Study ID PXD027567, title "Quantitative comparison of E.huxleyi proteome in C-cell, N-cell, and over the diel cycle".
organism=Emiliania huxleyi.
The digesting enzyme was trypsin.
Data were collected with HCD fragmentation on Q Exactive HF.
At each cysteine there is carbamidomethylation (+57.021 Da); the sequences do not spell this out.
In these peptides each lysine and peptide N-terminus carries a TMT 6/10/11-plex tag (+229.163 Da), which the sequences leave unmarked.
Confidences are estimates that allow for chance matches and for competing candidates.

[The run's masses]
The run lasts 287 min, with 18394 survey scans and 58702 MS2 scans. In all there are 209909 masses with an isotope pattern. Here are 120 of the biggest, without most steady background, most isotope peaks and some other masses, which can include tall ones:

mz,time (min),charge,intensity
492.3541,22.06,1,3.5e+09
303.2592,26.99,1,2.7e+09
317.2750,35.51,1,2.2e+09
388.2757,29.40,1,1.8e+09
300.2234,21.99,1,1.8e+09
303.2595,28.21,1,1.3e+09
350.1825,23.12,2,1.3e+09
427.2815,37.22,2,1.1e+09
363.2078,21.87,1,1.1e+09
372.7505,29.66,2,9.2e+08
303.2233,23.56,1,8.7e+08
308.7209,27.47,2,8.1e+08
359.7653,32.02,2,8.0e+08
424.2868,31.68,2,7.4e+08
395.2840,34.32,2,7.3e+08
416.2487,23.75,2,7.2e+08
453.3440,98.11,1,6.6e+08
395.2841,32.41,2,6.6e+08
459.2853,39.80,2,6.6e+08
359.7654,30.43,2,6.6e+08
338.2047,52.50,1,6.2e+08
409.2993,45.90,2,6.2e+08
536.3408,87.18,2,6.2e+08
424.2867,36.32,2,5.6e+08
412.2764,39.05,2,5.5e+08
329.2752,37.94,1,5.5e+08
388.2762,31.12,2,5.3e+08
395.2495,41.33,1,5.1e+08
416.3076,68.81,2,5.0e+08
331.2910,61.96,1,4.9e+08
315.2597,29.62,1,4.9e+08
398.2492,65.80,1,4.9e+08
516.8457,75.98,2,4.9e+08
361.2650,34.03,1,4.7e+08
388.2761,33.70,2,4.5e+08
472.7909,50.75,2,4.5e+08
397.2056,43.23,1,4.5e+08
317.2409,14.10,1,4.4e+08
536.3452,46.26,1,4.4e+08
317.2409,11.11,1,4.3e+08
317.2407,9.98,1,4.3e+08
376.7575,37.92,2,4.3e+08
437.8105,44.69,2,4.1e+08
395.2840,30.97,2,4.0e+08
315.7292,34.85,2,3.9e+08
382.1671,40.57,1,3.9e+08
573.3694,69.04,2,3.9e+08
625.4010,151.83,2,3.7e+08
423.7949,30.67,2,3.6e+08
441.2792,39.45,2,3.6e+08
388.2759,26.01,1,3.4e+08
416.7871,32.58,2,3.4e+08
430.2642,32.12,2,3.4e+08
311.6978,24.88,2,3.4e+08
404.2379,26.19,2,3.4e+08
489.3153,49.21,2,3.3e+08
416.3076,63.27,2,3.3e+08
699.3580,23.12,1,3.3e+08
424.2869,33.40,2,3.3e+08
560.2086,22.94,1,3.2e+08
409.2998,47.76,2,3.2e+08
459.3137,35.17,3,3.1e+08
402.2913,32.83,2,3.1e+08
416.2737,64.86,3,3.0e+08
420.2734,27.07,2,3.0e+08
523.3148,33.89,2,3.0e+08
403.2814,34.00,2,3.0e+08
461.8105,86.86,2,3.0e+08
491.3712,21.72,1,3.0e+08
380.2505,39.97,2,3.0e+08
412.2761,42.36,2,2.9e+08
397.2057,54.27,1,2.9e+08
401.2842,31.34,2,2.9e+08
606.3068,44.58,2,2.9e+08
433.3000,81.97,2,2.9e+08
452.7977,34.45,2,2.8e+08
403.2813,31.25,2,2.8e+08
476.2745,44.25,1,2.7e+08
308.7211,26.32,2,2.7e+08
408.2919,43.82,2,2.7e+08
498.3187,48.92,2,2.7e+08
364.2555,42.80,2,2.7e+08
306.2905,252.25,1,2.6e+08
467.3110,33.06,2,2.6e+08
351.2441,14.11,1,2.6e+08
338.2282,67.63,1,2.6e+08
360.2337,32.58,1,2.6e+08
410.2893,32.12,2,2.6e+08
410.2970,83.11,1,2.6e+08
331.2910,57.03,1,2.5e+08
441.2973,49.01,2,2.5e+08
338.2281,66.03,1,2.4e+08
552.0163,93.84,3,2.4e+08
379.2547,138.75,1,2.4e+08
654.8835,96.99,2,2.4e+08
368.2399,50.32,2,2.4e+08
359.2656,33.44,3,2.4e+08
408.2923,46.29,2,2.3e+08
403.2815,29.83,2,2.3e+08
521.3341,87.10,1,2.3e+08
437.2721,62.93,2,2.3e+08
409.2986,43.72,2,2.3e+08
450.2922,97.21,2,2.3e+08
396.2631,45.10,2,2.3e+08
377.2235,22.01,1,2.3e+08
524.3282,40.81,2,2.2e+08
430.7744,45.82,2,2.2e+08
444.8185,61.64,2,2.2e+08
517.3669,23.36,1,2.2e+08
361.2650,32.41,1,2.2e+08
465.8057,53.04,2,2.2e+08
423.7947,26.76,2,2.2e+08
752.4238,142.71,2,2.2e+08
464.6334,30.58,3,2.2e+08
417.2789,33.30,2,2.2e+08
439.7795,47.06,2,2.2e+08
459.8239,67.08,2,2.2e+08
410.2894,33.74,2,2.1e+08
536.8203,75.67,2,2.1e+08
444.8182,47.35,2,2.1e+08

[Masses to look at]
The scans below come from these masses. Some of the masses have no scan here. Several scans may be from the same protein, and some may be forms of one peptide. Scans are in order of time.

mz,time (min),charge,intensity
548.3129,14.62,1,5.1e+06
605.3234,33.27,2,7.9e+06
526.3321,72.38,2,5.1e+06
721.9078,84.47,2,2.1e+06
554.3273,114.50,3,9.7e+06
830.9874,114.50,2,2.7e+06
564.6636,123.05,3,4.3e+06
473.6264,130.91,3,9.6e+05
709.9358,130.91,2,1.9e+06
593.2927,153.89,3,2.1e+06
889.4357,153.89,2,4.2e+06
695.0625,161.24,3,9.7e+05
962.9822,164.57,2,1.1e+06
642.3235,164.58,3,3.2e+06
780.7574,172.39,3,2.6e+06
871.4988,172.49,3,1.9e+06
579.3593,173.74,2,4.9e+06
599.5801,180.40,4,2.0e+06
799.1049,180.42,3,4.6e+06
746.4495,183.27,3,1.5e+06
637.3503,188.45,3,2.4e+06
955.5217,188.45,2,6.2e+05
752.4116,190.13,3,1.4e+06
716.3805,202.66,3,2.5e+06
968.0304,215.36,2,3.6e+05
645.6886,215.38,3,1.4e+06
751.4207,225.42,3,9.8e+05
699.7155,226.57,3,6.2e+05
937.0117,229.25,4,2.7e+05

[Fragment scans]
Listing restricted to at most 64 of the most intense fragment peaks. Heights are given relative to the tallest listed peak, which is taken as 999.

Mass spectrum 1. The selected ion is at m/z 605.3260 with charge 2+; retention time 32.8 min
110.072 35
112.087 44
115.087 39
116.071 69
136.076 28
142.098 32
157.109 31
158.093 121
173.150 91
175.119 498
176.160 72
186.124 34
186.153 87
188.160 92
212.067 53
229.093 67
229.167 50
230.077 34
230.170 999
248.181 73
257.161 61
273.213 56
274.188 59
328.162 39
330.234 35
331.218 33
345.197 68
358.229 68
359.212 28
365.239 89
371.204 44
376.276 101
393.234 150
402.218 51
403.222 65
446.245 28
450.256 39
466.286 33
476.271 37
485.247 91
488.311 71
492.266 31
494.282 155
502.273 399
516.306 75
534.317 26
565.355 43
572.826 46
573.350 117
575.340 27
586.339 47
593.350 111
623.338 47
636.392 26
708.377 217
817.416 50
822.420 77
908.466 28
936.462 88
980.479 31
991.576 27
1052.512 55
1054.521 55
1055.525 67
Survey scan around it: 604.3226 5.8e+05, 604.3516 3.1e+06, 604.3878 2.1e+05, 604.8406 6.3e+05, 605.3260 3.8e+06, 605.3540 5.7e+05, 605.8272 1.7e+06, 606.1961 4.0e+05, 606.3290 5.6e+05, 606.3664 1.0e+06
Fragment matches:
* 230.17 = intact tag
* 175.12 = y1
* 502.27 = y4
* 708.38 = b4
* 494.28 = b2
* 393.23 = b1
* 158.09 = y1-NH3
* 593.35 = b3
* 485.25 = y4-NH3
* 365.24 = a1
* 936.46 = b6
* 822.42 = b5
* 229.09 = internal NN
* 257.16 = y2-NH3
* 274.19 = y2
* 817.42 = y7
* 112.09 = imm(R-NH3)
* 371.20 = y3-NH3
* 565.36 = a3
* 328.16 = internal NNV
* 476.27 = b2-H2O
* 230.08 = internal DN
* 466.29 = a2
* 157.11 = y1-H2O
* 136.08 = imm(Y)
* 908.47 = a6
* 575.34 = b3-H2O
Best match: YTVDNNVR - 99%
Source protein: Sulfolipid biosynthesis protein (SQD1, R1D6P9)

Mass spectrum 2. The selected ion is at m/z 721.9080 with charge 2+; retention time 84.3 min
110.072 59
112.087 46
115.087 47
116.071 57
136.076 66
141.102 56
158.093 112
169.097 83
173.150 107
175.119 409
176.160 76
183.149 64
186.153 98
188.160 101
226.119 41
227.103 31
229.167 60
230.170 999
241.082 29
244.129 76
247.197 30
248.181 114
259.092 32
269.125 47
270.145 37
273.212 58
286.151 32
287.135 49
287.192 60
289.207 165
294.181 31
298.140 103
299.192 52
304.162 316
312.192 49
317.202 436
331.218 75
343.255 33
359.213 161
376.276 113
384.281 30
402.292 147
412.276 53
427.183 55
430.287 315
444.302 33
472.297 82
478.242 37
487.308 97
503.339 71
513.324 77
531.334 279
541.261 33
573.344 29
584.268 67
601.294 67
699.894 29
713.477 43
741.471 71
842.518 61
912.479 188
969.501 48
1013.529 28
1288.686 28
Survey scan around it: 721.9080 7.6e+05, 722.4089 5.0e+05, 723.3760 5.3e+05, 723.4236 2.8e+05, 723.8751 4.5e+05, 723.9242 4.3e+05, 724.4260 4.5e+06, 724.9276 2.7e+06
Fragment matches:
* 230.17 = intact tag
* 317.20 = b1
* 175.12 = y1
* 304.16 = y2
* 430.29 = b2
* 531.33 = b3
* 912.48 = y8
* 289.21 = a1
* 402.29 = a2
* 158.09 = y1-NH3
* 298.14 = internal PAE
* 169.10 = internal PA
* 513.32 = b3-H2O
* 503.34 = a3
* 741.47 = b5
* 584.27 = y5-NH3
* 601.29 = y5
* 842.52 = b6
* 141.10 = internal PA-CO
* 427.18 = internal PAEE
* 412.28 = b2-H2O
* 287.14 = y2-NH3
* 312.19 = internal LTP
* 112.09 = imm(R-NH3)
* 713.48 = a5
* 270.15 = internal TPA
* 286.15 = y2-H2O
* 259.09 = internal EE
* 294.18 = internal LTP-H2O
* 241.08 = internal EE-H2O
* 1013.53 = y9
Best match: SLTPITPAEER - 99%
Source protein: Sulfolipid biosynthesis protein (SQD1, R1D6P9)

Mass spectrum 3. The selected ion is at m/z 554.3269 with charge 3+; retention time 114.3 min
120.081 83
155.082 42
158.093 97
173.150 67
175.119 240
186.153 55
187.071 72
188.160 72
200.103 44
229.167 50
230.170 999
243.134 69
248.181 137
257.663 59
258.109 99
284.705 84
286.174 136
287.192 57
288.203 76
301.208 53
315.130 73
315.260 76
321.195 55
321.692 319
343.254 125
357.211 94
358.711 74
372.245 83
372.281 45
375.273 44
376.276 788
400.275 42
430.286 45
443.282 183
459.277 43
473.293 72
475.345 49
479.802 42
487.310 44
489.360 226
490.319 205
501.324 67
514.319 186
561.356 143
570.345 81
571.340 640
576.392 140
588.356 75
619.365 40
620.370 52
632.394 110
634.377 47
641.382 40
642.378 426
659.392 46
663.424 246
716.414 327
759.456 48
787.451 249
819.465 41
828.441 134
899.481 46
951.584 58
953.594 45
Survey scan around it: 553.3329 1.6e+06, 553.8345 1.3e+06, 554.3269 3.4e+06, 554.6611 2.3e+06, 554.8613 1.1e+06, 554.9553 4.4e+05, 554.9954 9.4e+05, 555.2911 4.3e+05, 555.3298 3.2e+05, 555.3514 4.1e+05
Fragment matches:
* 230.17 = intact tag
* 376.28 = y1
* 571.34 = b5
* 642.38 = b6
* 663.42 = y4
* 489.36 = y2
* 514.32 = b4
* 443.28 = b3
* 576.39 = y3
* 828.44 = b8
* 258.11 = internal AAD
* 372.25 = b2
* 315.13 = internal GAAD
* 301.21 = b1
* 899.48 = b9
* 200.10 = internal AAG
Best match: AAAAGAADAVSSIK - 99%
Source protein: Sulfolipid biosynthesis protein (SQD1, R1D6P9)

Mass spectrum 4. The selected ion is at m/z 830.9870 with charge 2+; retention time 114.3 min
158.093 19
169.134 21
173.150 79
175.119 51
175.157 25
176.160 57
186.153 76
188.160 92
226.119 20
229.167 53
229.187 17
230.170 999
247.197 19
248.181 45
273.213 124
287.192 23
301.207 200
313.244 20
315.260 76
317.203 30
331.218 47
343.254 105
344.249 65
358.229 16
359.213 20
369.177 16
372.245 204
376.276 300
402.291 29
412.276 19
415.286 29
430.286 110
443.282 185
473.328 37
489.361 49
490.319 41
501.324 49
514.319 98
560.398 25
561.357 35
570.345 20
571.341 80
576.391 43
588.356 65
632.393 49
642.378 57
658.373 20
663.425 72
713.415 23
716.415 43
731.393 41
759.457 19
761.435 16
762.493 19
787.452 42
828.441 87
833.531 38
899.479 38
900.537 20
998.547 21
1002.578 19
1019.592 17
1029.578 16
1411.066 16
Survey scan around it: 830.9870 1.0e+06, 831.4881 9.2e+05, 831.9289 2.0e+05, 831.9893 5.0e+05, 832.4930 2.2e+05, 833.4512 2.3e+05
The same neutral mass as scan 3, in a different charge state and at about the same time. The peaks in common include that scan's b5, b6, b8, b9, y1, y2, y3 and y4.
Fragment matches:
* 230.17 = intact tag
* 376.28 = y1
* 372.25 = b2
* 301.21 = b1
* 443.28 = b3
* 273.21 = a1
* 514.32 = b4
* 828.44 = b8
* 571.34 = b5
* 663.43 = y4
* 344.25 = a2
* 642.38 = b6
* 489.36 = y2
* 576.39 = y3
* 899.48 = b9
* 833.53 = y6
* 415.29 = a3
* 713.42 = b7
* 998.55 = b10
* 762.49 = y5
* 1019.59 = y8
Best match: AAAAGAADAVSSIK - 99%
Source protein: Sulfolipid biosynthesis protein (SQD1, R1D6P9)

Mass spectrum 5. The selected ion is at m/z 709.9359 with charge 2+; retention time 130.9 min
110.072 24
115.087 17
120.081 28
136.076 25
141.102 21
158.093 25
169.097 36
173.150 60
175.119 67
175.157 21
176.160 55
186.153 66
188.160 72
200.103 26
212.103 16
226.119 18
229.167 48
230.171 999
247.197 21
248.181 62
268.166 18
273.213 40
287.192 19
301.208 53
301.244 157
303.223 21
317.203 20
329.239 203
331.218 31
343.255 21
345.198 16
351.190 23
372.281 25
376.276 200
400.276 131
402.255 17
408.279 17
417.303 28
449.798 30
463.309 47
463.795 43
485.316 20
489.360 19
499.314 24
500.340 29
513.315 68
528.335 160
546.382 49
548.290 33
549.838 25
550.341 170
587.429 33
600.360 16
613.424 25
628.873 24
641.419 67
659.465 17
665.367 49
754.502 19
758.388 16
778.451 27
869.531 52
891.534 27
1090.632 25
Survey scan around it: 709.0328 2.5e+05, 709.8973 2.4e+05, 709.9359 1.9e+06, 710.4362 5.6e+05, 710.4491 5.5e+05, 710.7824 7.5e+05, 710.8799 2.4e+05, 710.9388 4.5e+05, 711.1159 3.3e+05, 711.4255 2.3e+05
Fragment matches:
* 230.17 = intact tag
* 329.24 = b1
* 376.28 = y1
* 550.34 = y3
* 528.34 = b3
* 301.24 = a1
* 400.28 = b2
* 641.42 = b4
* 869.53 = b6
* 665.37 = y4
* 463.31 = y2
* 500.34 = a3
* 778.45 = y5
* 891.53 = y6
* 613.42 = a4
* 1090.63 = y8
* 372.28 = a2
* 754.50 = b5
Best match: VAQLIDSSK - 99%
Source protein: Plastid lipid-associated protein/fibrillin conserved domain-containing protein (EHUX00137_LOCUS28044, A0A6U9E8A2)

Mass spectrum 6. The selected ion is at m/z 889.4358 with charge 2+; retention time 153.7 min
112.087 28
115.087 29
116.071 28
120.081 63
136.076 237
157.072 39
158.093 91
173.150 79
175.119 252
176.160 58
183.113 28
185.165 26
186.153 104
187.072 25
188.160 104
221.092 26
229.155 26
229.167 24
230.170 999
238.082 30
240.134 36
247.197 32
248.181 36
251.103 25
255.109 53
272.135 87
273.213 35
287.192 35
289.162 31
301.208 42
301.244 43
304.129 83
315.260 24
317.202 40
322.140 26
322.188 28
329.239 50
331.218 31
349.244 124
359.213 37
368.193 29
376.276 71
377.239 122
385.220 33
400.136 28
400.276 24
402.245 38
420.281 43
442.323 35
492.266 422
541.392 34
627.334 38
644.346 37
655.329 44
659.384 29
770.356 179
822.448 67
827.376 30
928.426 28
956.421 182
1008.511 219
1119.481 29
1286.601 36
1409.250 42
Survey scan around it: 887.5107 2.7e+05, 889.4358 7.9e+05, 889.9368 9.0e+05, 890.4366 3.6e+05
Fragment matches:
* 230.17 = intact tag
* 492.27 = b2
* 175.12 = y1
* 136.08 = imm(Y)
* 1008.51 = y9
* 956.42 = b6
* 770.36 = b4
* 349.24 = a1
* 377.24 = b1
* 158.09 = y1-NH3
* 272.14 = y2-NH3
* 304.13 = internal YGT-H2O
* 822.45 = y7
* 120.08 = imm(F)
* 655.33 = b3
* 402.25 = y3
* 627.33 = a3
* 1286.60 = y11
* 385.22 = y3-NH3
* 289.16 = y2
* 827.38 = b5
* 659.38 = y6
* 1119.48 = b7
* 112.09 = imm(R-NH3)
* 928.43 = a6
* 322.14 = internal YGT
* 221.09 = internal YG
* 187.07 = internal GE
Best match: FDYDGEYGTVLNR - 99%
Source protein: Sulfolipid biosynthesis protein (SQD1, R1D6P9)

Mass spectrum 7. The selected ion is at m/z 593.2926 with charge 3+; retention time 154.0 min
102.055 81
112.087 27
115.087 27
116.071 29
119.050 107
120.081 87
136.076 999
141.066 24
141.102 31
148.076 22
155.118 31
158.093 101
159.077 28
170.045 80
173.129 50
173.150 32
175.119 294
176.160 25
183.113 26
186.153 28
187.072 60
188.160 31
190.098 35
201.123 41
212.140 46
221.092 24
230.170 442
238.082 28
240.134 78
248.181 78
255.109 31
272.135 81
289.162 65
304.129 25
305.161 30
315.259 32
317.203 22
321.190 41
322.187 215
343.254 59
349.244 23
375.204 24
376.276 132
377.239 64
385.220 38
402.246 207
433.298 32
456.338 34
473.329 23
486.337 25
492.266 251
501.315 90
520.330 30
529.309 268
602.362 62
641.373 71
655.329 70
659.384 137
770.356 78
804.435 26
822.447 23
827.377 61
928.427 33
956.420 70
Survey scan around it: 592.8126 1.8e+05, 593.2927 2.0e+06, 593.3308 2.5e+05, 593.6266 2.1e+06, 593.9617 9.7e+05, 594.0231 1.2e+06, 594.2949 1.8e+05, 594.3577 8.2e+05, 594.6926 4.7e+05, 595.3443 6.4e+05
Same neutral mass as scan 6, in a different charge state and at about the same time. Shared peaks include scan 6's b4, b5, b6, y1, y2, y3, y6 and y7.
Fragment matches:
* 136.08 = imm(Y)
* 230.17 = intact tag
* 175.12 = y1
* 492.27 = b2
* 402.25 = y3
* 659.38 = y6
* 158.09 = y1-NH3
* 501.32 = y4
* 120.08 = imm(F)
* 272.14 = y2-NH3
* 102.06 = imm(E)
* 770.36 = b4
* 641.37 = y6-H2O
* 655.33 = b3
* 956.42 = b6
* 289.16 = y2
* 377.24 = b1
* 602.36 = y5
* 827.38 = b5
* 187.07 = internal GE
* 173.13 = internal TV-CO
* 201.12 = internal TV
* 321.19 = y6-H2O++
* 385.22 = y3-NH3
* 928.43 = a6
* 159.08 = internal GT
* 112.09 = imm(R-NH3)
* 804.44 = y7-H2O
* 183.11 = internal TV-H2O
* 141.07 = internal GT-H2O
* 221.09 = internal YG
* 822.45 = y7
* 349.24 = a1
Best match: FDYDGEYGTVLNR - 99%
Source protein: Sulfolipid biosynthesis protein (SQD1, R1D6P9)

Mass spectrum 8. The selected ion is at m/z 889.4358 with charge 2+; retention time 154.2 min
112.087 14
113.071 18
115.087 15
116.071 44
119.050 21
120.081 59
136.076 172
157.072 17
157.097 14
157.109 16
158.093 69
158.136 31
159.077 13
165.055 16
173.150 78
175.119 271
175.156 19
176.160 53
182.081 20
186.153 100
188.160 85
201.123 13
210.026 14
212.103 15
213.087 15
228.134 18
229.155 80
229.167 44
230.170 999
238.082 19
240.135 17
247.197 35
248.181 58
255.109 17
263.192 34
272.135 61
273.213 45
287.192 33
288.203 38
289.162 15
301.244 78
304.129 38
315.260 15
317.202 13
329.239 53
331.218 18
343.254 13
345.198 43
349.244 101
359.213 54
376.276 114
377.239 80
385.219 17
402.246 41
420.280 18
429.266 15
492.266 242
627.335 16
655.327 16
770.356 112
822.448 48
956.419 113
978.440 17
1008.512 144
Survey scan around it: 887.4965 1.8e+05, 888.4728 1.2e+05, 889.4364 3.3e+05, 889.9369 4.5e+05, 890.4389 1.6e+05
Same precursor as scan 6. Shared peaks include that scan's b3, b4, b6, y1, y2, y3, y7 and y9.
Fragment matches:
* 230.17 = intact tag
* 175.12 = y1
* 492.27 = b2
* 136.08 = imm(Y)
* 1008.51 = y9
* 956.42 = b6
* 770.36 = b4
* 349.24 = a1
* 377.24 = b1
* 158.09 = y1-NH3
* 272.14 = y2-NH3
* 120.08 = imm(F)
* 822.45 = y7
* 402.25 = y3
* 385.22 = y3-NH3
* 157.11 = y1-H2O
* 655.33 = b3
* 627.34 = a3
* 289.16 = y2
* 112.09 = imm(R-NH3)
Best match: FDYDGEYGTVLNR - 99%
Source protein: Sulfolipid biosynthesis protein (SQD1, R1D6P9)

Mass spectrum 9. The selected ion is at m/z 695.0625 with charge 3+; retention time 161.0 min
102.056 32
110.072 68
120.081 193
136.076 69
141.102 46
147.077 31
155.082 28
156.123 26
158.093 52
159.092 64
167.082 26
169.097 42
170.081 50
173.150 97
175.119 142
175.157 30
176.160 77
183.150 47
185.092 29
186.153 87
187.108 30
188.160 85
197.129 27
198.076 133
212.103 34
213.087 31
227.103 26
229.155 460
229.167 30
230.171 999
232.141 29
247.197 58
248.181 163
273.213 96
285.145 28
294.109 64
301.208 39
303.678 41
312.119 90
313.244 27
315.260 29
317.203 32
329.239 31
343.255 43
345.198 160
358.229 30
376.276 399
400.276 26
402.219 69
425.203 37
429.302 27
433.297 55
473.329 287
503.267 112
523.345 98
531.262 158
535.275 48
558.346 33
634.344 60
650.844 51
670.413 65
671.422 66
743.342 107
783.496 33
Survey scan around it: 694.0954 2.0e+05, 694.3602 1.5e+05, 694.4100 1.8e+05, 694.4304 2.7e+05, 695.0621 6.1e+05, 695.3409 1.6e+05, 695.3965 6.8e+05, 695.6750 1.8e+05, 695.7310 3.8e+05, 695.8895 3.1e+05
Fragment matches:
* 230.17 = intact tag
* 376.28 = y1
* 120.08 = imm(F)
* 345.20 = b1
* 531.26 = b3
* 503.27 = a3
* 743.34 = b5
* 523.35 = y2
* 402.22 = b2
* 670.41 = y3
* 650.84 = b8++
* 783.50 = y4
* 558.35 = internal KAE
* 317.20 = a1
* 102.06 = imm(E)
Best match: DGEPDKAELFFK - 99%
Source protein: Plastid lipid-associated protein/fibrillin conserved domain-containing protein (EHUX00137_LOCUS28044, A0A6U9E8A2)

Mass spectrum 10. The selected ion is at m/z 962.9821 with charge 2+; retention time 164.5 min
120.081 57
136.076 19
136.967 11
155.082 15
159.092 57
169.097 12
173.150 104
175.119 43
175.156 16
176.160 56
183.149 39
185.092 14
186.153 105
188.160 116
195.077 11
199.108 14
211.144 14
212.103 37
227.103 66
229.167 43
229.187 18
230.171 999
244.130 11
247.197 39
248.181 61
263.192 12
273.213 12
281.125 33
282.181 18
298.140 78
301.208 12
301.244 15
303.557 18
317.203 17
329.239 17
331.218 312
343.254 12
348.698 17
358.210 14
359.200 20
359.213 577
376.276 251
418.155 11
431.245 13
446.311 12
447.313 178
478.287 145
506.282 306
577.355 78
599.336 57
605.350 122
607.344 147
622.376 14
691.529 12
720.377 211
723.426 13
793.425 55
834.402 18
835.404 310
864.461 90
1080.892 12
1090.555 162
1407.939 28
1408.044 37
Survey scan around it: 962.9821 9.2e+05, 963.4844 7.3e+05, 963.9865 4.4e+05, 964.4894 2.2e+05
Fragment matches:
* 230.17 = intact tag
* 359.21 = b1
* 331.22 = a1
* 835.40 = b5
* 506.28 = b2
* 376.28 = y1
* 720.38 = b4
* 447.31 = y2
* 1090.56 = y7
* 607.34 = y3
* 478.29 = a2
* 605.35 = b3
* 864.46 = y5
* 298.14 = internal PEA
* 577.36 = a3
* 227.10 = internal PE
* 159.09 = imm(W)
* 120.08 = imm(F)
* 793.43 = y4
* 199.11 = internal PE-CO
* 418.16 = internal AWC
Best match: EFVDDPEAWCAK - 99%
Source protein: 60S acidic ribosomal protein P0 (EMIHUDRAFT_456254, R1D864)

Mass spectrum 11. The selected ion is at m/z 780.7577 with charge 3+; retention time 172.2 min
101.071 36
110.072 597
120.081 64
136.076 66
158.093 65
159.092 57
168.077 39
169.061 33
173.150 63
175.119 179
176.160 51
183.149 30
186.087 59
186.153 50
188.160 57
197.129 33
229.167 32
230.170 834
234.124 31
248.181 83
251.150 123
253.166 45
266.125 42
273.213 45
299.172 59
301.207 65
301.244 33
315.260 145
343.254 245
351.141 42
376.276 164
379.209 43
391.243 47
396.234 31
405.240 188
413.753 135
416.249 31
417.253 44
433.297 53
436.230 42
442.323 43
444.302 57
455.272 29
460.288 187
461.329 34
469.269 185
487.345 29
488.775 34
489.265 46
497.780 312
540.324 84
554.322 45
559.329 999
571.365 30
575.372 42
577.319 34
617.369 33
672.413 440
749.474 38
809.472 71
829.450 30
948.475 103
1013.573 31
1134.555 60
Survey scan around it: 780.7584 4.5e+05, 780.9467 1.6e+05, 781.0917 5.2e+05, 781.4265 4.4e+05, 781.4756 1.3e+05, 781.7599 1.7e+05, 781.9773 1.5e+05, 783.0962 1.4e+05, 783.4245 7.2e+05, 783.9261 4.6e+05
Fragment matches:
* 559.33 = b3
* 230.17 = intact tag
* 110.07 = imm(H)
* 672.41 = b4
* 497.78 = b7++
* 343.25 = b1
* 405.24 = b5++
* 460.29 = y4
* 469.27 = b6++
* 175.12 = y1
* 315.26 = a1
* 251.15 = internal LH
* 948.48 = y9
* 809.47 = b5
* 158.09 = y1-NH3
* 1134.56 = y10
* 299.17 = internal QGI
* 186.09 = internal QG
* 444.30 = b2
* 159.09 = imm(W)
* 489.27 = b7-NH3++
* 554.32 = b8++
* 379.21 = internal LHQ
* 436.23 = internal LHQG
* 266.13 = internal HQ
* 101.07 = imm(Q)
* 488.78 = b7-H2O++
* 396.23 = b5-H2O++
Best match: LTDLHQGIVWGTNTDLTAR - 99%
Source protein: Sulfolipid biosynthesis protein (SQD1, R1D6P9)

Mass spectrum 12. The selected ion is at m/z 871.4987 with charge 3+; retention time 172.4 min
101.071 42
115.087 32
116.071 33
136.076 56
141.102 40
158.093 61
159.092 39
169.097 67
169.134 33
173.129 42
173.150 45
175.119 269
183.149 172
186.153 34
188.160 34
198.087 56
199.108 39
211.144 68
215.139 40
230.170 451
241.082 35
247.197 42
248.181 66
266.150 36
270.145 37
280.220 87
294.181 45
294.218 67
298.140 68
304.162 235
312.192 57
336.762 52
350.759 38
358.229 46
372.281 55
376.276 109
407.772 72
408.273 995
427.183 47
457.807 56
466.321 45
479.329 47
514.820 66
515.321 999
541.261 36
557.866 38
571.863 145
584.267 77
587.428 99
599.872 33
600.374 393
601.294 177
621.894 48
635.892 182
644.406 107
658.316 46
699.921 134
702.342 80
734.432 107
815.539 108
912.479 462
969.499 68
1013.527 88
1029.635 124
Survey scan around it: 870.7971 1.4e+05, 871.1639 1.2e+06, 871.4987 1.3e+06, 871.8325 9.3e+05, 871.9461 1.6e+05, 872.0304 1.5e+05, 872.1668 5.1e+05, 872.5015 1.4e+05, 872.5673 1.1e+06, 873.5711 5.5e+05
Fragment matches:
* 515.32 = b5++
* 408.27 = b3++
* 912.48 = y8
* 230.17 = intact tag
* 600.37 = b7++
* 175.12 = y1
* 304.16 = y2
* 635.89 = b8++
* 601.29 = y5
* 183.15 = internal PI-CO
* 571.86 = b6++
* 699.92 = b9++
* 1029.64 = b5
* 815.54 = b3
* 734.43 = b10-H2O++
* 587.43 = b1
* 1013.53 = y9
* 702.34 = y6
* 584.27 = y5-NH3
* 211.14 = internal PI
* 298.14 = internal PAE
* 294.22 = b1++
* 169.10 = internal PA
* 158.09 = y1-NH3
* 312.19 = internal LTP
* 457.81 = b4++
* 427.18 = internal PAEE
* 294.18 = internal LTP-H2O
* 101.07 = imm(Q)
* 141.10 = internal PA-CO
* 215.14 = internal LT
* 199.11 = internal TP
* 350.76 = b2++
* 270.15 = internal TPA
Best match: KIDVDLGAQSLTPITPAEER with an M+1 precursor - 99%
Source protein: Sulfolipid biosynthesis protein (SQD1, R1D6P9)

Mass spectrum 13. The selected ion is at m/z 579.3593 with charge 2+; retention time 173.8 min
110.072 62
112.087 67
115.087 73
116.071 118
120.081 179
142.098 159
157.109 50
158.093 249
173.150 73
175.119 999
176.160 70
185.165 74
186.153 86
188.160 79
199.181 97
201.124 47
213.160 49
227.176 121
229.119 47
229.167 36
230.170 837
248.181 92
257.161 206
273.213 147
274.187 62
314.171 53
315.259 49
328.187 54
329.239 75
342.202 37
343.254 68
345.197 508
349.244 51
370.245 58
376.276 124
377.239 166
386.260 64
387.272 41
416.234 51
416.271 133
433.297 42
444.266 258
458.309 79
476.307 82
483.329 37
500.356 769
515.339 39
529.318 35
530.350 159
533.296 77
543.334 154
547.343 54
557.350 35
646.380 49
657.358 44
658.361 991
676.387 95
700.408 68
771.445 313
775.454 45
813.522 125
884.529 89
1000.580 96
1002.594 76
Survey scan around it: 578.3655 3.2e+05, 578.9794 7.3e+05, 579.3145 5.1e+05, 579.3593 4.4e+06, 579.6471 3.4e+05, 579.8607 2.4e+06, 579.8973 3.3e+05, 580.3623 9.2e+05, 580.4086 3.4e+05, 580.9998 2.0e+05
Fragment matches:
* 175.12 = y1
* 658.36 = b4
* 230.17 = intact tag
* 500.36 = y4
* 771.45 = b5
* 158.09 = y1-NH3
* 257.16 = y2-NH3
* 543.33 = b3
* 227.18 = internal LL
* 199.18 = internal LL-CO
* 884.53 = b6
* 185.17 = internal LV-CO
* 343.25 = b1
* 112.09 = imm(R-NH3)
* 274.19 = y2
* 370.25 = y3-NH3
* 157.11 = y1-H2O
* 213.16 = internal LV
* 315.26 = a1
* 201.12 = internal DL-CO
* 229.12 = internal DL
* 387.27 = y3
* 515.34 = a3
* 342.20 = internal DLL
* 483.33 = y4-NH3
Best match: LEADLLVR - 99%
Source protein: Ferric reductase NAD binding domain-containing protein (EHUX00137_LOCUS8931, A0A7S3RVL5)

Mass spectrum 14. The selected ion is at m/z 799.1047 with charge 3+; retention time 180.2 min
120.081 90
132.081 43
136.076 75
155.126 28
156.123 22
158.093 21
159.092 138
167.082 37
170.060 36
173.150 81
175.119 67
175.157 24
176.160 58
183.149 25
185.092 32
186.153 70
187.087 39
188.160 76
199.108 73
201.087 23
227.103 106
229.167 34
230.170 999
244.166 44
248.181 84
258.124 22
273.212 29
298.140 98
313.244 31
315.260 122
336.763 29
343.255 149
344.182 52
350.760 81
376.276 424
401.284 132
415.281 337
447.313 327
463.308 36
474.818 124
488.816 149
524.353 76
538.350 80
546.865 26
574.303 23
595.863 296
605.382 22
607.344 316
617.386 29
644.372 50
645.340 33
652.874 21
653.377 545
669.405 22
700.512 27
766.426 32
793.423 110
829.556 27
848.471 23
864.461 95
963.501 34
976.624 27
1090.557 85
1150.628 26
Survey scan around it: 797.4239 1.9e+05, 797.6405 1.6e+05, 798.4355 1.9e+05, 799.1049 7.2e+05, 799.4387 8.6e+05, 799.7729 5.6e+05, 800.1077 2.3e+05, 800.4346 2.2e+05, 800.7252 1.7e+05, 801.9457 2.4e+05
Relative to scan 10, the neutral mass is about 470.34 Da heavier. The peaks in common include scan 10's y1, y2, y3, y4, y5 and y7. Shifted by that mass: scan 10's b1 to 829.56 (b3 here), b2 to 976.62 (b4 here).
Fragment matches:
* 230.17 = intact tag
* 653.38 = b7++
* 376.28 = y1
* 415.28 = b3++
* 447.31 = y2
* 607.34 = y3
* 595.86 = b6++
* 343.26 = b1
* 488.82 = b4++
* 159.09 = imm(W)
* 315.26 = a1
* 793.42 = y4
* 227.10 = internal PE
* 298.14 = internal PEA
* 864.46 = y5
* 120.08 = imm(F)
* 1090.56 = y7
* 350.76 = b2++
* 538.35 = b5++
* 199.11 = internal PE-CO
* 644.37 = b7-H2O++
* 766.43 = b9++
* 829.56 = b3
* 700.51 = b2
* 976.62 = b4
* 201.09 = internal EA
* 258.12 = internal AW
Best match: IKEFVDDPEAWCAK - 99%
Source protein: 60S acidic ribosomal protein P0 (EMIHUDRAFT_456254, R1D864)

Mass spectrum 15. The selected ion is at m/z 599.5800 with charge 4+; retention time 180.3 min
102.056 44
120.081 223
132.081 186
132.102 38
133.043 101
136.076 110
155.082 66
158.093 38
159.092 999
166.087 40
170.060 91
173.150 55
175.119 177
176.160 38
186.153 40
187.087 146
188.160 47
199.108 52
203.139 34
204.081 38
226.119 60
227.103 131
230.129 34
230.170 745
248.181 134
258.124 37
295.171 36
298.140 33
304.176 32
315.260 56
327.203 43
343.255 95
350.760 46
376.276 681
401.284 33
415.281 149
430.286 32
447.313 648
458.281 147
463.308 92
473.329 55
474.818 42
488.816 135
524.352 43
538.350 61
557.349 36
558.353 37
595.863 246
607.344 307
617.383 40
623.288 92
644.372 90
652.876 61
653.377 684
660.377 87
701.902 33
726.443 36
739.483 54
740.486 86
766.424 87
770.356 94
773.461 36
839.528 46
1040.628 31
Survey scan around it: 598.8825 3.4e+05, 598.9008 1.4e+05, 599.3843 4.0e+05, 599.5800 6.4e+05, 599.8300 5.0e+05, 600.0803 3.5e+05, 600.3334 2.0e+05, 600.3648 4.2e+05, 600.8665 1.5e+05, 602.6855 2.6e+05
Same neutral mass as scan 14, at another charge and at about the same time. The peaks in common include scan 14's b4++, b5++, b6++, b7++, b9++, y1, y2 and y3.
Fragment matches:
* 159.09 = imm(W)
* 230.17 = intact tag
* 653.38 = b7++
* 376.28 = y1
* 447.31 = y2
* 607.34 = y3
* 595.86 = b6++
* 120.08 = imm(F)
* 415.28 = b3++
* 488.82 = b4++
* 227.10 = internal PE
* 133.04 = imm(C(cam))
* 343.26 = b1
* 644.37 = b7-H2O++
* 766.42 = b9++
* 538.35 = b5++
* 315.26 = a1
* 199.11 = internal PE-CO
* 350.76 = b2++
* 102.06 = imm(E)
* 258.12 = internal AW
* 230.13 = internal AW-CO
* 298.14 = internal PEA
* 701.90 = b8++
* 304.18 = y3++
* 430.29 = y2-NH3
Best match: IKEFVDDPEAWCAK - 99%
Source protein: 60S acidic ribosomal protein P0 (EMIHUDRAFT_456254, R1D864)

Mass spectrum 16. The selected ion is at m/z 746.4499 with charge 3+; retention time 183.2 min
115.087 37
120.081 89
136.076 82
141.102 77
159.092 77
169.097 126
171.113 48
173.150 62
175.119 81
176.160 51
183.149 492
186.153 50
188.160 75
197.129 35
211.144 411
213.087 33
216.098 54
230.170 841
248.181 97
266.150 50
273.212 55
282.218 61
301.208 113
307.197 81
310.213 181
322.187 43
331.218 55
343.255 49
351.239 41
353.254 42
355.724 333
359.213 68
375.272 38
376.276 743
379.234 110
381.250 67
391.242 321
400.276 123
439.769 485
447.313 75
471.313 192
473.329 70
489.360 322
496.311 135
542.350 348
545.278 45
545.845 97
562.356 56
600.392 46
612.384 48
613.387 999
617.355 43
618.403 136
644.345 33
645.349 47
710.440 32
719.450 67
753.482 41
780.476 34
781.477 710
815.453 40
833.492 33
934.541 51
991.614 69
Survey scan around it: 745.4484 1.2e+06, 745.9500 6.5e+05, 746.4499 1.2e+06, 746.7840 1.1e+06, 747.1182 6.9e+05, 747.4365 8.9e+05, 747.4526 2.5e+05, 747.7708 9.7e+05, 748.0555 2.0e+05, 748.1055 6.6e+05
Fragment matches:
* 613.39 = b5
* 230.17 = intact tag
* 376.28 = y1
* 781.48 = b7
* 183.15 = internal PL-CO
* 211.14 = internal PL
* 542.35 = b4
* 489.36 = y2
* 471.31 = b3
* 310.21 = internal PLV
* 618.40 = y3
* 169.10 = internal AP
* 400.28 = b2
* 301.21 = b1
* 379.23 = internal PAPL
* 141.10 = internal AP-CO
* 991.61 = b9
* 381.25 = internal APLV
* 719.45 = y4
* 273.21 = a1
* 216.10 = internal TN
* 934.54 = y6
* 266.15 = internal PAP
* 171.11 = internal VA
* 600.39 = y3-H2O
* 753.48 = a7
* 833.49 = y5
* 710.44 = b6
Best match: AVAAAPAPLVAAATNTELK - 99%
Source protein: Plastid lipid-associated protein/fibrillin conserved domain-containing protein (EHUX00137_LOCUS28044, A0A6U9E8A2)

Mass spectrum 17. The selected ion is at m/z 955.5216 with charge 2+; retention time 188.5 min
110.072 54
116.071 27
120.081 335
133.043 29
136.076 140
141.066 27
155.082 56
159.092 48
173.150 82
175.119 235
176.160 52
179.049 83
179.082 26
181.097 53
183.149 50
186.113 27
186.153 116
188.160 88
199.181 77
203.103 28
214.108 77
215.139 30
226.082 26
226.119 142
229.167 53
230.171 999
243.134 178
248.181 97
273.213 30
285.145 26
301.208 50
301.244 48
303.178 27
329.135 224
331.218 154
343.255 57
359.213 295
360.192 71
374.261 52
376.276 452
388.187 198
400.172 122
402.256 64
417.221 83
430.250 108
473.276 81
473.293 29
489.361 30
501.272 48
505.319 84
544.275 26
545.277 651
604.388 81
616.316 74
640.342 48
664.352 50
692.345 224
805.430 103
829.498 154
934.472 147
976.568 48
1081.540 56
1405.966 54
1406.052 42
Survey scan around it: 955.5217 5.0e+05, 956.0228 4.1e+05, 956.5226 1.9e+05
Fragment matches:
* 230.17 = intact tag
* 545.28 = b3
* 376.28 = y1
* 120.08 = imm(F)
* 359.21 = b1
* 692.35 = b4
* 243.13 = internal IE
* 331.22 = a1
* 829.50 = y5
* 934.47 = b6
* 226.12 = internal PQ
* 430.25 = b2
* 805.43 = b5
* 505.32 = y2
* 604.39 = y3
* 402.26 = a2
* 1081.54 = b7
* 664.35 = a4
* 976.57 = y6
* 215.14 = internal IE-CO
Best match: EADFIEFPQVEK - 99%
Source protein: 60S acidic ribosomal protein P0 (EMIHUDRAFT_456254, R1D864)

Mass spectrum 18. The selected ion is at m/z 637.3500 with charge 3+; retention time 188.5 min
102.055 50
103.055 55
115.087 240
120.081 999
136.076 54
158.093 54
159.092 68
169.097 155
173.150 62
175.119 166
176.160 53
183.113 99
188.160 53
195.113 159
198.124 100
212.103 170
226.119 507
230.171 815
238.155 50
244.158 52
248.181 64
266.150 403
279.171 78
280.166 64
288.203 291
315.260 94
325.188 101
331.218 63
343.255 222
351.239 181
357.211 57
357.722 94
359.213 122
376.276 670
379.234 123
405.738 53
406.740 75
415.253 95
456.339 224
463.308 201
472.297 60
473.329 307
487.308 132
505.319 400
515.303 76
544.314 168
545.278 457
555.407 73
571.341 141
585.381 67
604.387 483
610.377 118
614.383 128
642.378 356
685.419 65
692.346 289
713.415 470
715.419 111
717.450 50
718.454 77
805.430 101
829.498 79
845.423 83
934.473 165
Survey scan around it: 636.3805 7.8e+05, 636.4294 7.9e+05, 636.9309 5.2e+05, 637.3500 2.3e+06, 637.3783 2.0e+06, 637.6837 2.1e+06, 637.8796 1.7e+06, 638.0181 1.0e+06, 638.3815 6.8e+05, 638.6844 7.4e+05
The same neutral mass as scan 17, at another charge and at about the same time. Shared peaks include scan 17's b3, b4, b5, b6, y1, y2, y3 and y5.
Fragment matches:
* 120.08 = imm(F)
* 230.17 = intact tag
* 376.28 = y1
* 604.39 = y3
* 545.28 = b3
* 505.32 = y2
* 692.35 = b4
* 934.47 = b6
* 487.31 = y2-H2O
* 359.21 = b1
* 715.42 = y4-NH3
* 805.43 = b5
* 325.19 = internal PQV
* 415.25 = y5++
* 357.72 = y4-H2O++
* 829.50 = y5
* 406.74 = y5-NH3++
* 331.22 = a1
* 244.16 = y2-H2O++
* 102.06 = imm(E)
Best match: EADFIEFPQVEK - 99%
Source protein: 60S acidic ribosomal protein P0 (EMIHUDRAFT_456254, R1D864)

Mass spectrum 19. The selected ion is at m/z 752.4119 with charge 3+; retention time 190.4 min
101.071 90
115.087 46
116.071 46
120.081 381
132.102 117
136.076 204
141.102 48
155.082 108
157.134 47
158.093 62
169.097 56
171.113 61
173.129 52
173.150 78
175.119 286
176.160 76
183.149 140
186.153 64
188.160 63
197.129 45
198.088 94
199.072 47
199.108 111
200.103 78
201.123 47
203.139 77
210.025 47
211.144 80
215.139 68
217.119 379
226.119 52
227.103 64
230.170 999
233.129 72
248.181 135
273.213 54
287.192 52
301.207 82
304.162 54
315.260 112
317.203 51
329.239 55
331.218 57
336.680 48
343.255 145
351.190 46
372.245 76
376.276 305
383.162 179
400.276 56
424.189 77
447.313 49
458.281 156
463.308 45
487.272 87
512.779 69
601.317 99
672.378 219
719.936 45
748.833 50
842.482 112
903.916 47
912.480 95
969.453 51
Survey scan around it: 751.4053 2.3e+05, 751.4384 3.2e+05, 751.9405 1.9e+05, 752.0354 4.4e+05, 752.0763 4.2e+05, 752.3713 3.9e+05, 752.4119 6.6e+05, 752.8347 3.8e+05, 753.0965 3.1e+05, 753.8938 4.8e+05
Fragment matches:
* 230.17 = intact tag
* 175.12 = y1
* 672.38 = b4
* 458.28 = b2
* 343.26 = b1
* 842.48 = b6
* 315.26 = a1
* 912.48 = y8
* 101.07 = imm(Q)
* 158.09 = y1-NH3
* 304.16 = y2
Best match: IDVDLGAQSLTPITPAEER with an M+1 precursor - 90%
Source protein: Sulfolipid biosynthesis protein (SQD1, R1D6P9)

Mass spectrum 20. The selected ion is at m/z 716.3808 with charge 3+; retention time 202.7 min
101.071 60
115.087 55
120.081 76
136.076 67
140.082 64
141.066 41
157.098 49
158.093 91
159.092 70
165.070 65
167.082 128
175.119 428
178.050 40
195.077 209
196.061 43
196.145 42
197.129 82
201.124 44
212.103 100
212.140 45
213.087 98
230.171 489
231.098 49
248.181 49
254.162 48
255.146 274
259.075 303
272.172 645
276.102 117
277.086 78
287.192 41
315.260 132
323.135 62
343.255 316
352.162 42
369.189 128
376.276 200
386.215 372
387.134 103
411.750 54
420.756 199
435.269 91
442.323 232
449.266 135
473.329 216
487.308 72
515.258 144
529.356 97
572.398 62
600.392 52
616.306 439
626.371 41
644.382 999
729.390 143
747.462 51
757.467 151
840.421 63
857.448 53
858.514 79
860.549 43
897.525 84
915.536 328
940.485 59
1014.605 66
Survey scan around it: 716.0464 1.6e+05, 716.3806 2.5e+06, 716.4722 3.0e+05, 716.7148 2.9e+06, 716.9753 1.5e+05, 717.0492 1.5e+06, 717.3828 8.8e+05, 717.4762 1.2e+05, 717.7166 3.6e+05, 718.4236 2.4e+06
Fragment matches:
* 644.38 = b4
* 272.17 = y2
* 230.17 = intact tag
* 616.31 = y5
* 175.12 = y1
* 386.22 = y3
* 915.54 = b7
* 343.26 = b1
* 259.08 = internal EM[Oxidation]-H2O
* 255.15 = y2-NH3
* 442.32 = b2
* 757.47 = b5
* 515.26 = y4
* 729.39 = y6
* 315.26 = a1
* 369.19 = y3-NH3
* 276.10 = internal M[Oxidation]Q
* 212.10 = internal NP
* 213.09 = internal TE-H2O
* 529.36 = b3
* 158.09 = y1-NH3
* 897.53 = b7-H2O
* 858.51 = b6
* 277.09 = internal EM[Oxidation]
* 1014.61 = b8
* 840.42 = y7-NH3
* 101.07 = imm(Q)
* 940.49 = y8-CH4SO
* 857.45 = y7
* 231.10 = internal TE
* 157.10 = internal GV
* 254.16 = y2-H2O
* 626.37 = b4-H2O
Best match: IVSDLTGVEM[Oxidation]QLTENPR - 99%
Source protein: Sulfolipid biosynthesis protein (SQD1, R1D6P9)

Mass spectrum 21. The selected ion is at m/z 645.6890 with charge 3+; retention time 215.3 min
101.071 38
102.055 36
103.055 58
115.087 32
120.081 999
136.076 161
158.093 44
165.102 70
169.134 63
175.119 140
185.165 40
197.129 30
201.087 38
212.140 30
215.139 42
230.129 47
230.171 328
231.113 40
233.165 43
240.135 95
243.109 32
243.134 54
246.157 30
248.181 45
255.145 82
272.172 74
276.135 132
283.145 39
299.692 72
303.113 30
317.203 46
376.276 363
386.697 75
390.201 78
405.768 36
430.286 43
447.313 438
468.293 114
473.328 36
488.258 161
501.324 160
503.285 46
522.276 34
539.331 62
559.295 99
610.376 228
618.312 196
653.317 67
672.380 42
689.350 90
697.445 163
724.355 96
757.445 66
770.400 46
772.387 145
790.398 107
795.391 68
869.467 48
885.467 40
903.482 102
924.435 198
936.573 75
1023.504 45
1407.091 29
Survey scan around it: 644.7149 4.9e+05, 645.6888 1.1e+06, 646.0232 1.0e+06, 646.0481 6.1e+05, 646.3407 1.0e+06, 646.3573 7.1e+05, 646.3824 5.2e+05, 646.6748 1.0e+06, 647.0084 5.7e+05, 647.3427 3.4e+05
Fragment matches:
* 120.08 = imm(F)
* 447.31 = y2
* 376.28 = y1
* 230.17 = intact tag
* 610.38 = y3
* 618.31 = b3
* 136.08 = imm(Y)
* 772.39 = b5-H2O
* 276.14 = internal FQ
* 790.40 = b5
* 903.48 = b6
* 689.35 = b4
* 390.20 = b1
* 757.45 = y4
* 503.29 = b2
* 430.29 = y2-NH3
* 215.14 = internal TL
* 885.47 = b6-H2O
* 101.07 = imm(Q)
* 197.13 = internal TL-H2O
Best match: CLDATLFQFYAK - 99%
Source protein: Sulfolipid biosynthesis protein (SQD1, R1D6P9)

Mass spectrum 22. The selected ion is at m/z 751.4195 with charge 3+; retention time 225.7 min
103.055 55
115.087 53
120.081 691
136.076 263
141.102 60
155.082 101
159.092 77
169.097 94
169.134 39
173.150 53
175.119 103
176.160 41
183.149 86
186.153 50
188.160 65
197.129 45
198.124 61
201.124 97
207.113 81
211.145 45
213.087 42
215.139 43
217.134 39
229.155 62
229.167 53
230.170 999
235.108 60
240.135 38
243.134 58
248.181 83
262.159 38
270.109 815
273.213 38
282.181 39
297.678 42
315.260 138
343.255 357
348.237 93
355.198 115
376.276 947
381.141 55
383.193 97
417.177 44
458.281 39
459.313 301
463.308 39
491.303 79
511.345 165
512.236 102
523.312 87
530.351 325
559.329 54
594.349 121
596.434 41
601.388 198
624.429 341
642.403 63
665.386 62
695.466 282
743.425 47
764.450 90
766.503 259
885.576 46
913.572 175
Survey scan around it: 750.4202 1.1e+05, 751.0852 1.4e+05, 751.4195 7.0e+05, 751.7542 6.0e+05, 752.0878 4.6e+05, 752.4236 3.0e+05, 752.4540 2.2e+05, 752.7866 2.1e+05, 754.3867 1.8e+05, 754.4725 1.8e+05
Fragment matches:
* 230.17 = intact tag
* 376.28 = y1
* 270.11 = internal PGD
* 120.08 = imm(F)
* 343.26 = b1
* 624.43 = b4
* 530.35 = y3-CH4SO
* 459.31 = y2-CH4SO
* 695.47 = b5
* 136.08 = imm(Y)
* 766.50 = b6
* 601.39 = y4-CH4SO
* 913.57 = b7
* 511.35 = b3
* 315.26 = a1
* 594.35 = y3
* 512.24 = internal PGDLE
* 155.08 = internal PG
* 383.19 = internal PGDL
* 169.10 = internal PA
* 764.45 = y5-CH4SO
* 523.31 = y2
* 207.11 = internal YA-CO
* 665.39 = y4
* 141.10 = internal PA-CO
* 235.11 = internal YA
* 243.13 = internal LE
* 885.58 = a7
* 417.18 = internal FPGD
* 215.14 = internal LE-CO
* 297.68 = y3++
* 596.43 = a4
* 282.18 = internal PAL
* 262.16 = y2++
Best match: LPALAAFPGDLEYAAM[Oxidation]K - 99%
Source protein: Uncharacterized protein (EHUX00137_LOCUS6718, A0A7S3RRL9)

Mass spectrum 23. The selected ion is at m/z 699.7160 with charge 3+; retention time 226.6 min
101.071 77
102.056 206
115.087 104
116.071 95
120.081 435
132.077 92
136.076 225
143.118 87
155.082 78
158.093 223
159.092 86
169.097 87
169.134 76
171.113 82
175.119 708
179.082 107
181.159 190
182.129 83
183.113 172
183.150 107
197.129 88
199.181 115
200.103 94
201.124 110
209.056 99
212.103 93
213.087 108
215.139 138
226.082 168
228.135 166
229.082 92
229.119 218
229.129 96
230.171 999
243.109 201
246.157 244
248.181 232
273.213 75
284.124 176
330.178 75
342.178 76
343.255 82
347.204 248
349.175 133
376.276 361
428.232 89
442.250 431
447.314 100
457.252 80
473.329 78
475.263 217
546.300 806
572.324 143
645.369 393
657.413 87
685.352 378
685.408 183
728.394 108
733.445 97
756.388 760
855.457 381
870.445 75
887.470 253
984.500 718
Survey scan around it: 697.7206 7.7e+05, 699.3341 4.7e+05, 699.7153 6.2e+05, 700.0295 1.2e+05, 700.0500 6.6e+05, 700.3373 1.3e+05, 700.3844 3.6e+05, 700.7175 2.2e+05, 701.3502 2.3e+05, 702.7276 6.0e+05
Fragment matches:
* 230.17 = intact tag
* 546.30 = y5
* 756.39 = b5
* 984.50 = b7
* 175.12 = y1
* 442.25 = b2
* 645.37 = y6
* 855.46 = b6
* 685.35 = b4
* 887.47 = y8
* 347.20 = y3
* 246.16 = y2
* 158.09 = y1-NH3
* 229.12 = internal VE
* 475.26 = y4
* 102.06 = imm(E)
* 243.11 = internal NQ
* 228.14 = internal LN
* 201.12 = internal VE-CO
* 728.39 = a5
* 229.13 = y2-NH3
* 200.10 = internal AQ
* 143.12 = internal AV-CO
* 159.09 = imm(W)
* 171.11 = internal AV
* 457.25 = y4-H2O
* 101.07 = imm(Q)
* 342.18 = internal NQV
* 870.45 = y8-NH3
* 330.18 = y3-NH3
Best match: PDWGAVEILNQVAQTAR - 99%
Source protein: Sulfolipid biosynthesis protein (SQD1, R1D6P9)

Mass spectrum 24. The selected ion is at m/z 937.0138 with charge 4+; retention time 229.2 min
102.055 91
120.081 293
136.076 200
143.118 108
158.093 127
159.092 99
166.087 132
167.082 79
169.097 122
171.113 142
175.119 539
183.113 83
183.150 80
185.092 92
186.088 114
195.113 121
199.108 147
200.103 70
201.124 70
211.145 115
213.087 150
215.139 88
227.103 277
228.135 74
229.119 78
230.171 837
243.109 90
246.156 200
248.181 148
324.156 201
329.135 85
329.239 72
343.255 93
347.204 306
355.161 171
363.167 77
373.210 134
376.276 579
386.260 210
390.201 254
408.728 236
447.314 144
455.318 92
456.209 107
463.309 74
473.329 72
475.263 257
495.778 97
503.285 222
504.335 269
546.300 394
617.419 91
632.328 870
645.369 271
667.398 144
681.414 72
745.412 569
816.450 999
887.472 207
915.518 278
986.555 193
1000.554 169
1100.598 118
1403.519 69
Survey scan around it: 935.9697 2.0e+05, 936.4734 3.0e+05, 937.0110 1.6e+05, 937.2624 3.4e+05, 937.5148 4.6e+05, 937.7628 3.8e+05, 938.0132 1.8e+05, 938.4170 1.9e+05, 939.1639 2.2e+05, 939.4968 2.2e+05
Against scan 23, this peptide measures about 1647.90 Da heavier. The peaks in common include scan 23's y1, y2, y3, y4, y5, y6 and y8.
Fragment matches:
* 816.45 = b5
* 632.33 = b3
* 230.17 = intact tag
* 745.41 = b4
* 175.12 = y1
* 546.30 = y5
* 347.20 = y3
* 915.52 = b6
* 227.10 = internal PE
* 645.37 = y6
* 475.26 = y4
* 390.20 = b1
* 503.29 = b2
* 887.47 = y8
* 324.16 = internal PPE
* 246.16 = y2
* 986.56 = b7
* 1000.55 = y9
* 213.09 = internal PD
* 199.11 = internal PE-CO
* 667.40 = internal PKPD
* 171.11 = internal AV
* 158.09 = y1-NH3
* 195.11 = internal PP
* 1100.60 = b8
* 186.09 = internal AN
* 143.12 = internal AV-CO
* 159.09 = imm(W)
* 185.09 = internal PD-CO
* 455.32 = internal PK
* 102.06 = imm(E)
* 243.11 = internal NQ
* 229.12 = internal VE
* 228.14 = internal LN
* 681.41 = internal PEPK
* 201.12 = internal VE-CO
* 200.10 = internal AQ
Best match: CIELAVANPPEPKPDWGAVEILNQVAQTAR - 99%
Source protein: Sulfolipid biosynthesis protein (SQD1, R1D6P9)

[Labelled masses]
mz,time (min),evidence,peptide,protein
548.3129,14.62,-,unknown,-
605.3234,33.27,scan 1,YTVDNNVR,SQD1
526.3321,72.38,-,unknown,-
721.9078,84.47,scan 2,SLTPITPAEER,SQD1
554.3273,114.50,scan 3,AAAAGAADAVSSIK,SQD1
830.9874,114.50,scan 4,AAAAGAADAVSSIK,SQD1
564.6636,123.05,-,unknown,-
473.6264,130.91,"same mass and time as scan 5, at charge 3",VAQLIDSSK,Plastid lipid-associated protein/fibrillin conserved domain-containing protein (A0A6U9E8A2)
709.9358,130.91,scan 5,VAQLIDSSK,Plastid lipid-associated protein/fibrillin conserved domain-containing protein (A0A6U9E8A2)
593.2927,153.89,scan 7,FDYDGEYGTVLNR,SQD1
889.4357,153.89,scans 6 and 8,FDYDGEYGTVLNR,SQD1
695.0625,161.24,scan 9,DGEPDKAELFFK,Plastid lipid-associated protein/fibrillin conserved domain-containing protein (A0A6U9E8A2)
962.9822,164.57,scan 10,EFVDDPEAWCAK,60S acidic ribosomal protein P0 (R1D864)
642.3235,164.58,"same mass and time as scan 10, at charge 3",EFVDDPEAWCAK,60S acidic ribosomal protein P0 (R1D864)
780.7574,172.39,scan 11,LTDLHQGIVWGTNTDLTAR,SQD1
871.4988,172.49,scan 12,KIDVDLGAQSLTPITPAEER with an M+1 precursor,SQD1
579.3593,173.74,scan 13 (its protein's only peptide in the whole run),LEADLLVR,Ferric reductase NAD binding domain-containing protein (A0A7S3RVL5) (rests on one peptide)
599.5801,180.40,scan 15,IKEFVDDPEAWCAK,60S acidic ribosomal protein P0 (R1D864)
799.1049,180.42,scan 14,IKEFVDDPEAWCAK,60S acidic ribosomal protein P0 (R1D864)
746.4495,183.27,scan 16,AVAAAPAPLVAAATNTELK,Plastid lipid-associated protein/fibrillin conserved domain-containing protein (A0A6U9E8A2)
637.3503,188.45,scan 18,EADFIEFPQVEK,60S acidic ribosomal protein P0 (R1D864)
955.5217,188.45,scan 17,EADFIEFPQVEK,60S acidic ribosomal protein P0 (R1D864)
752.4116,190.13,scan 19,IDVDLGAQSLTPITPAEER with an M+1 precursor,SQD1
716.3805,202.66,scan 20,IVSDLTGVEM[Oxidation]QLTENPR,SQD1
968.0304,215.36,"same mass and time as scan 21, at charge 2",CLDATLFQFYAK,SQD1
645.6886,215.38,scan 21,CLDATLFQFYAK,SQD1
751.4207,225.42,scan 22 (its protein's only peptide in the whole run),LPALAAFPGDLEYAAM[Oxidation]K,Uncharacterized protein (A0A7S3RRL9) (rests on one peptide)
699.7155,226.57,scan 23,PDWGAVEILNQVAQTAR,SQD1
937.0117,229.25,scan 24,CIELAVANPPEPKPDWGAVEILNQVAQTAR,SQD1

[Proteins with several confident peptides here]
- Scans 1, 2, 3, 4, 6, 7, 8, 11, 12, 19, 20, 21, 23 and 24: 11 peptides of Sulfolipid biosynthesis protein (SQD1, R1D6P9). These scans cover residues 94-113, 173-180, 248-259, 265-283, 291-303, 335-364, 371-387 and 455-468 of its 474 residues.
- Scans 5, 9 and 16: 3 peptides of Plastid lipid-associated protein/fibrillin conserved domain-containing protein (EHUX00137_LOCUS28044, A0A6U9E8A2). These scans cover residues 44-62, 146-157 and 174-182 of its 324 residues.
- Scans 10, 14, 15, 17 and 18: 3 peptides of 60S acidic ribosomal protein P0 (EMIHUDRAFT_456254, R1D864). These scans cover residues 254-279 of its 317 residues.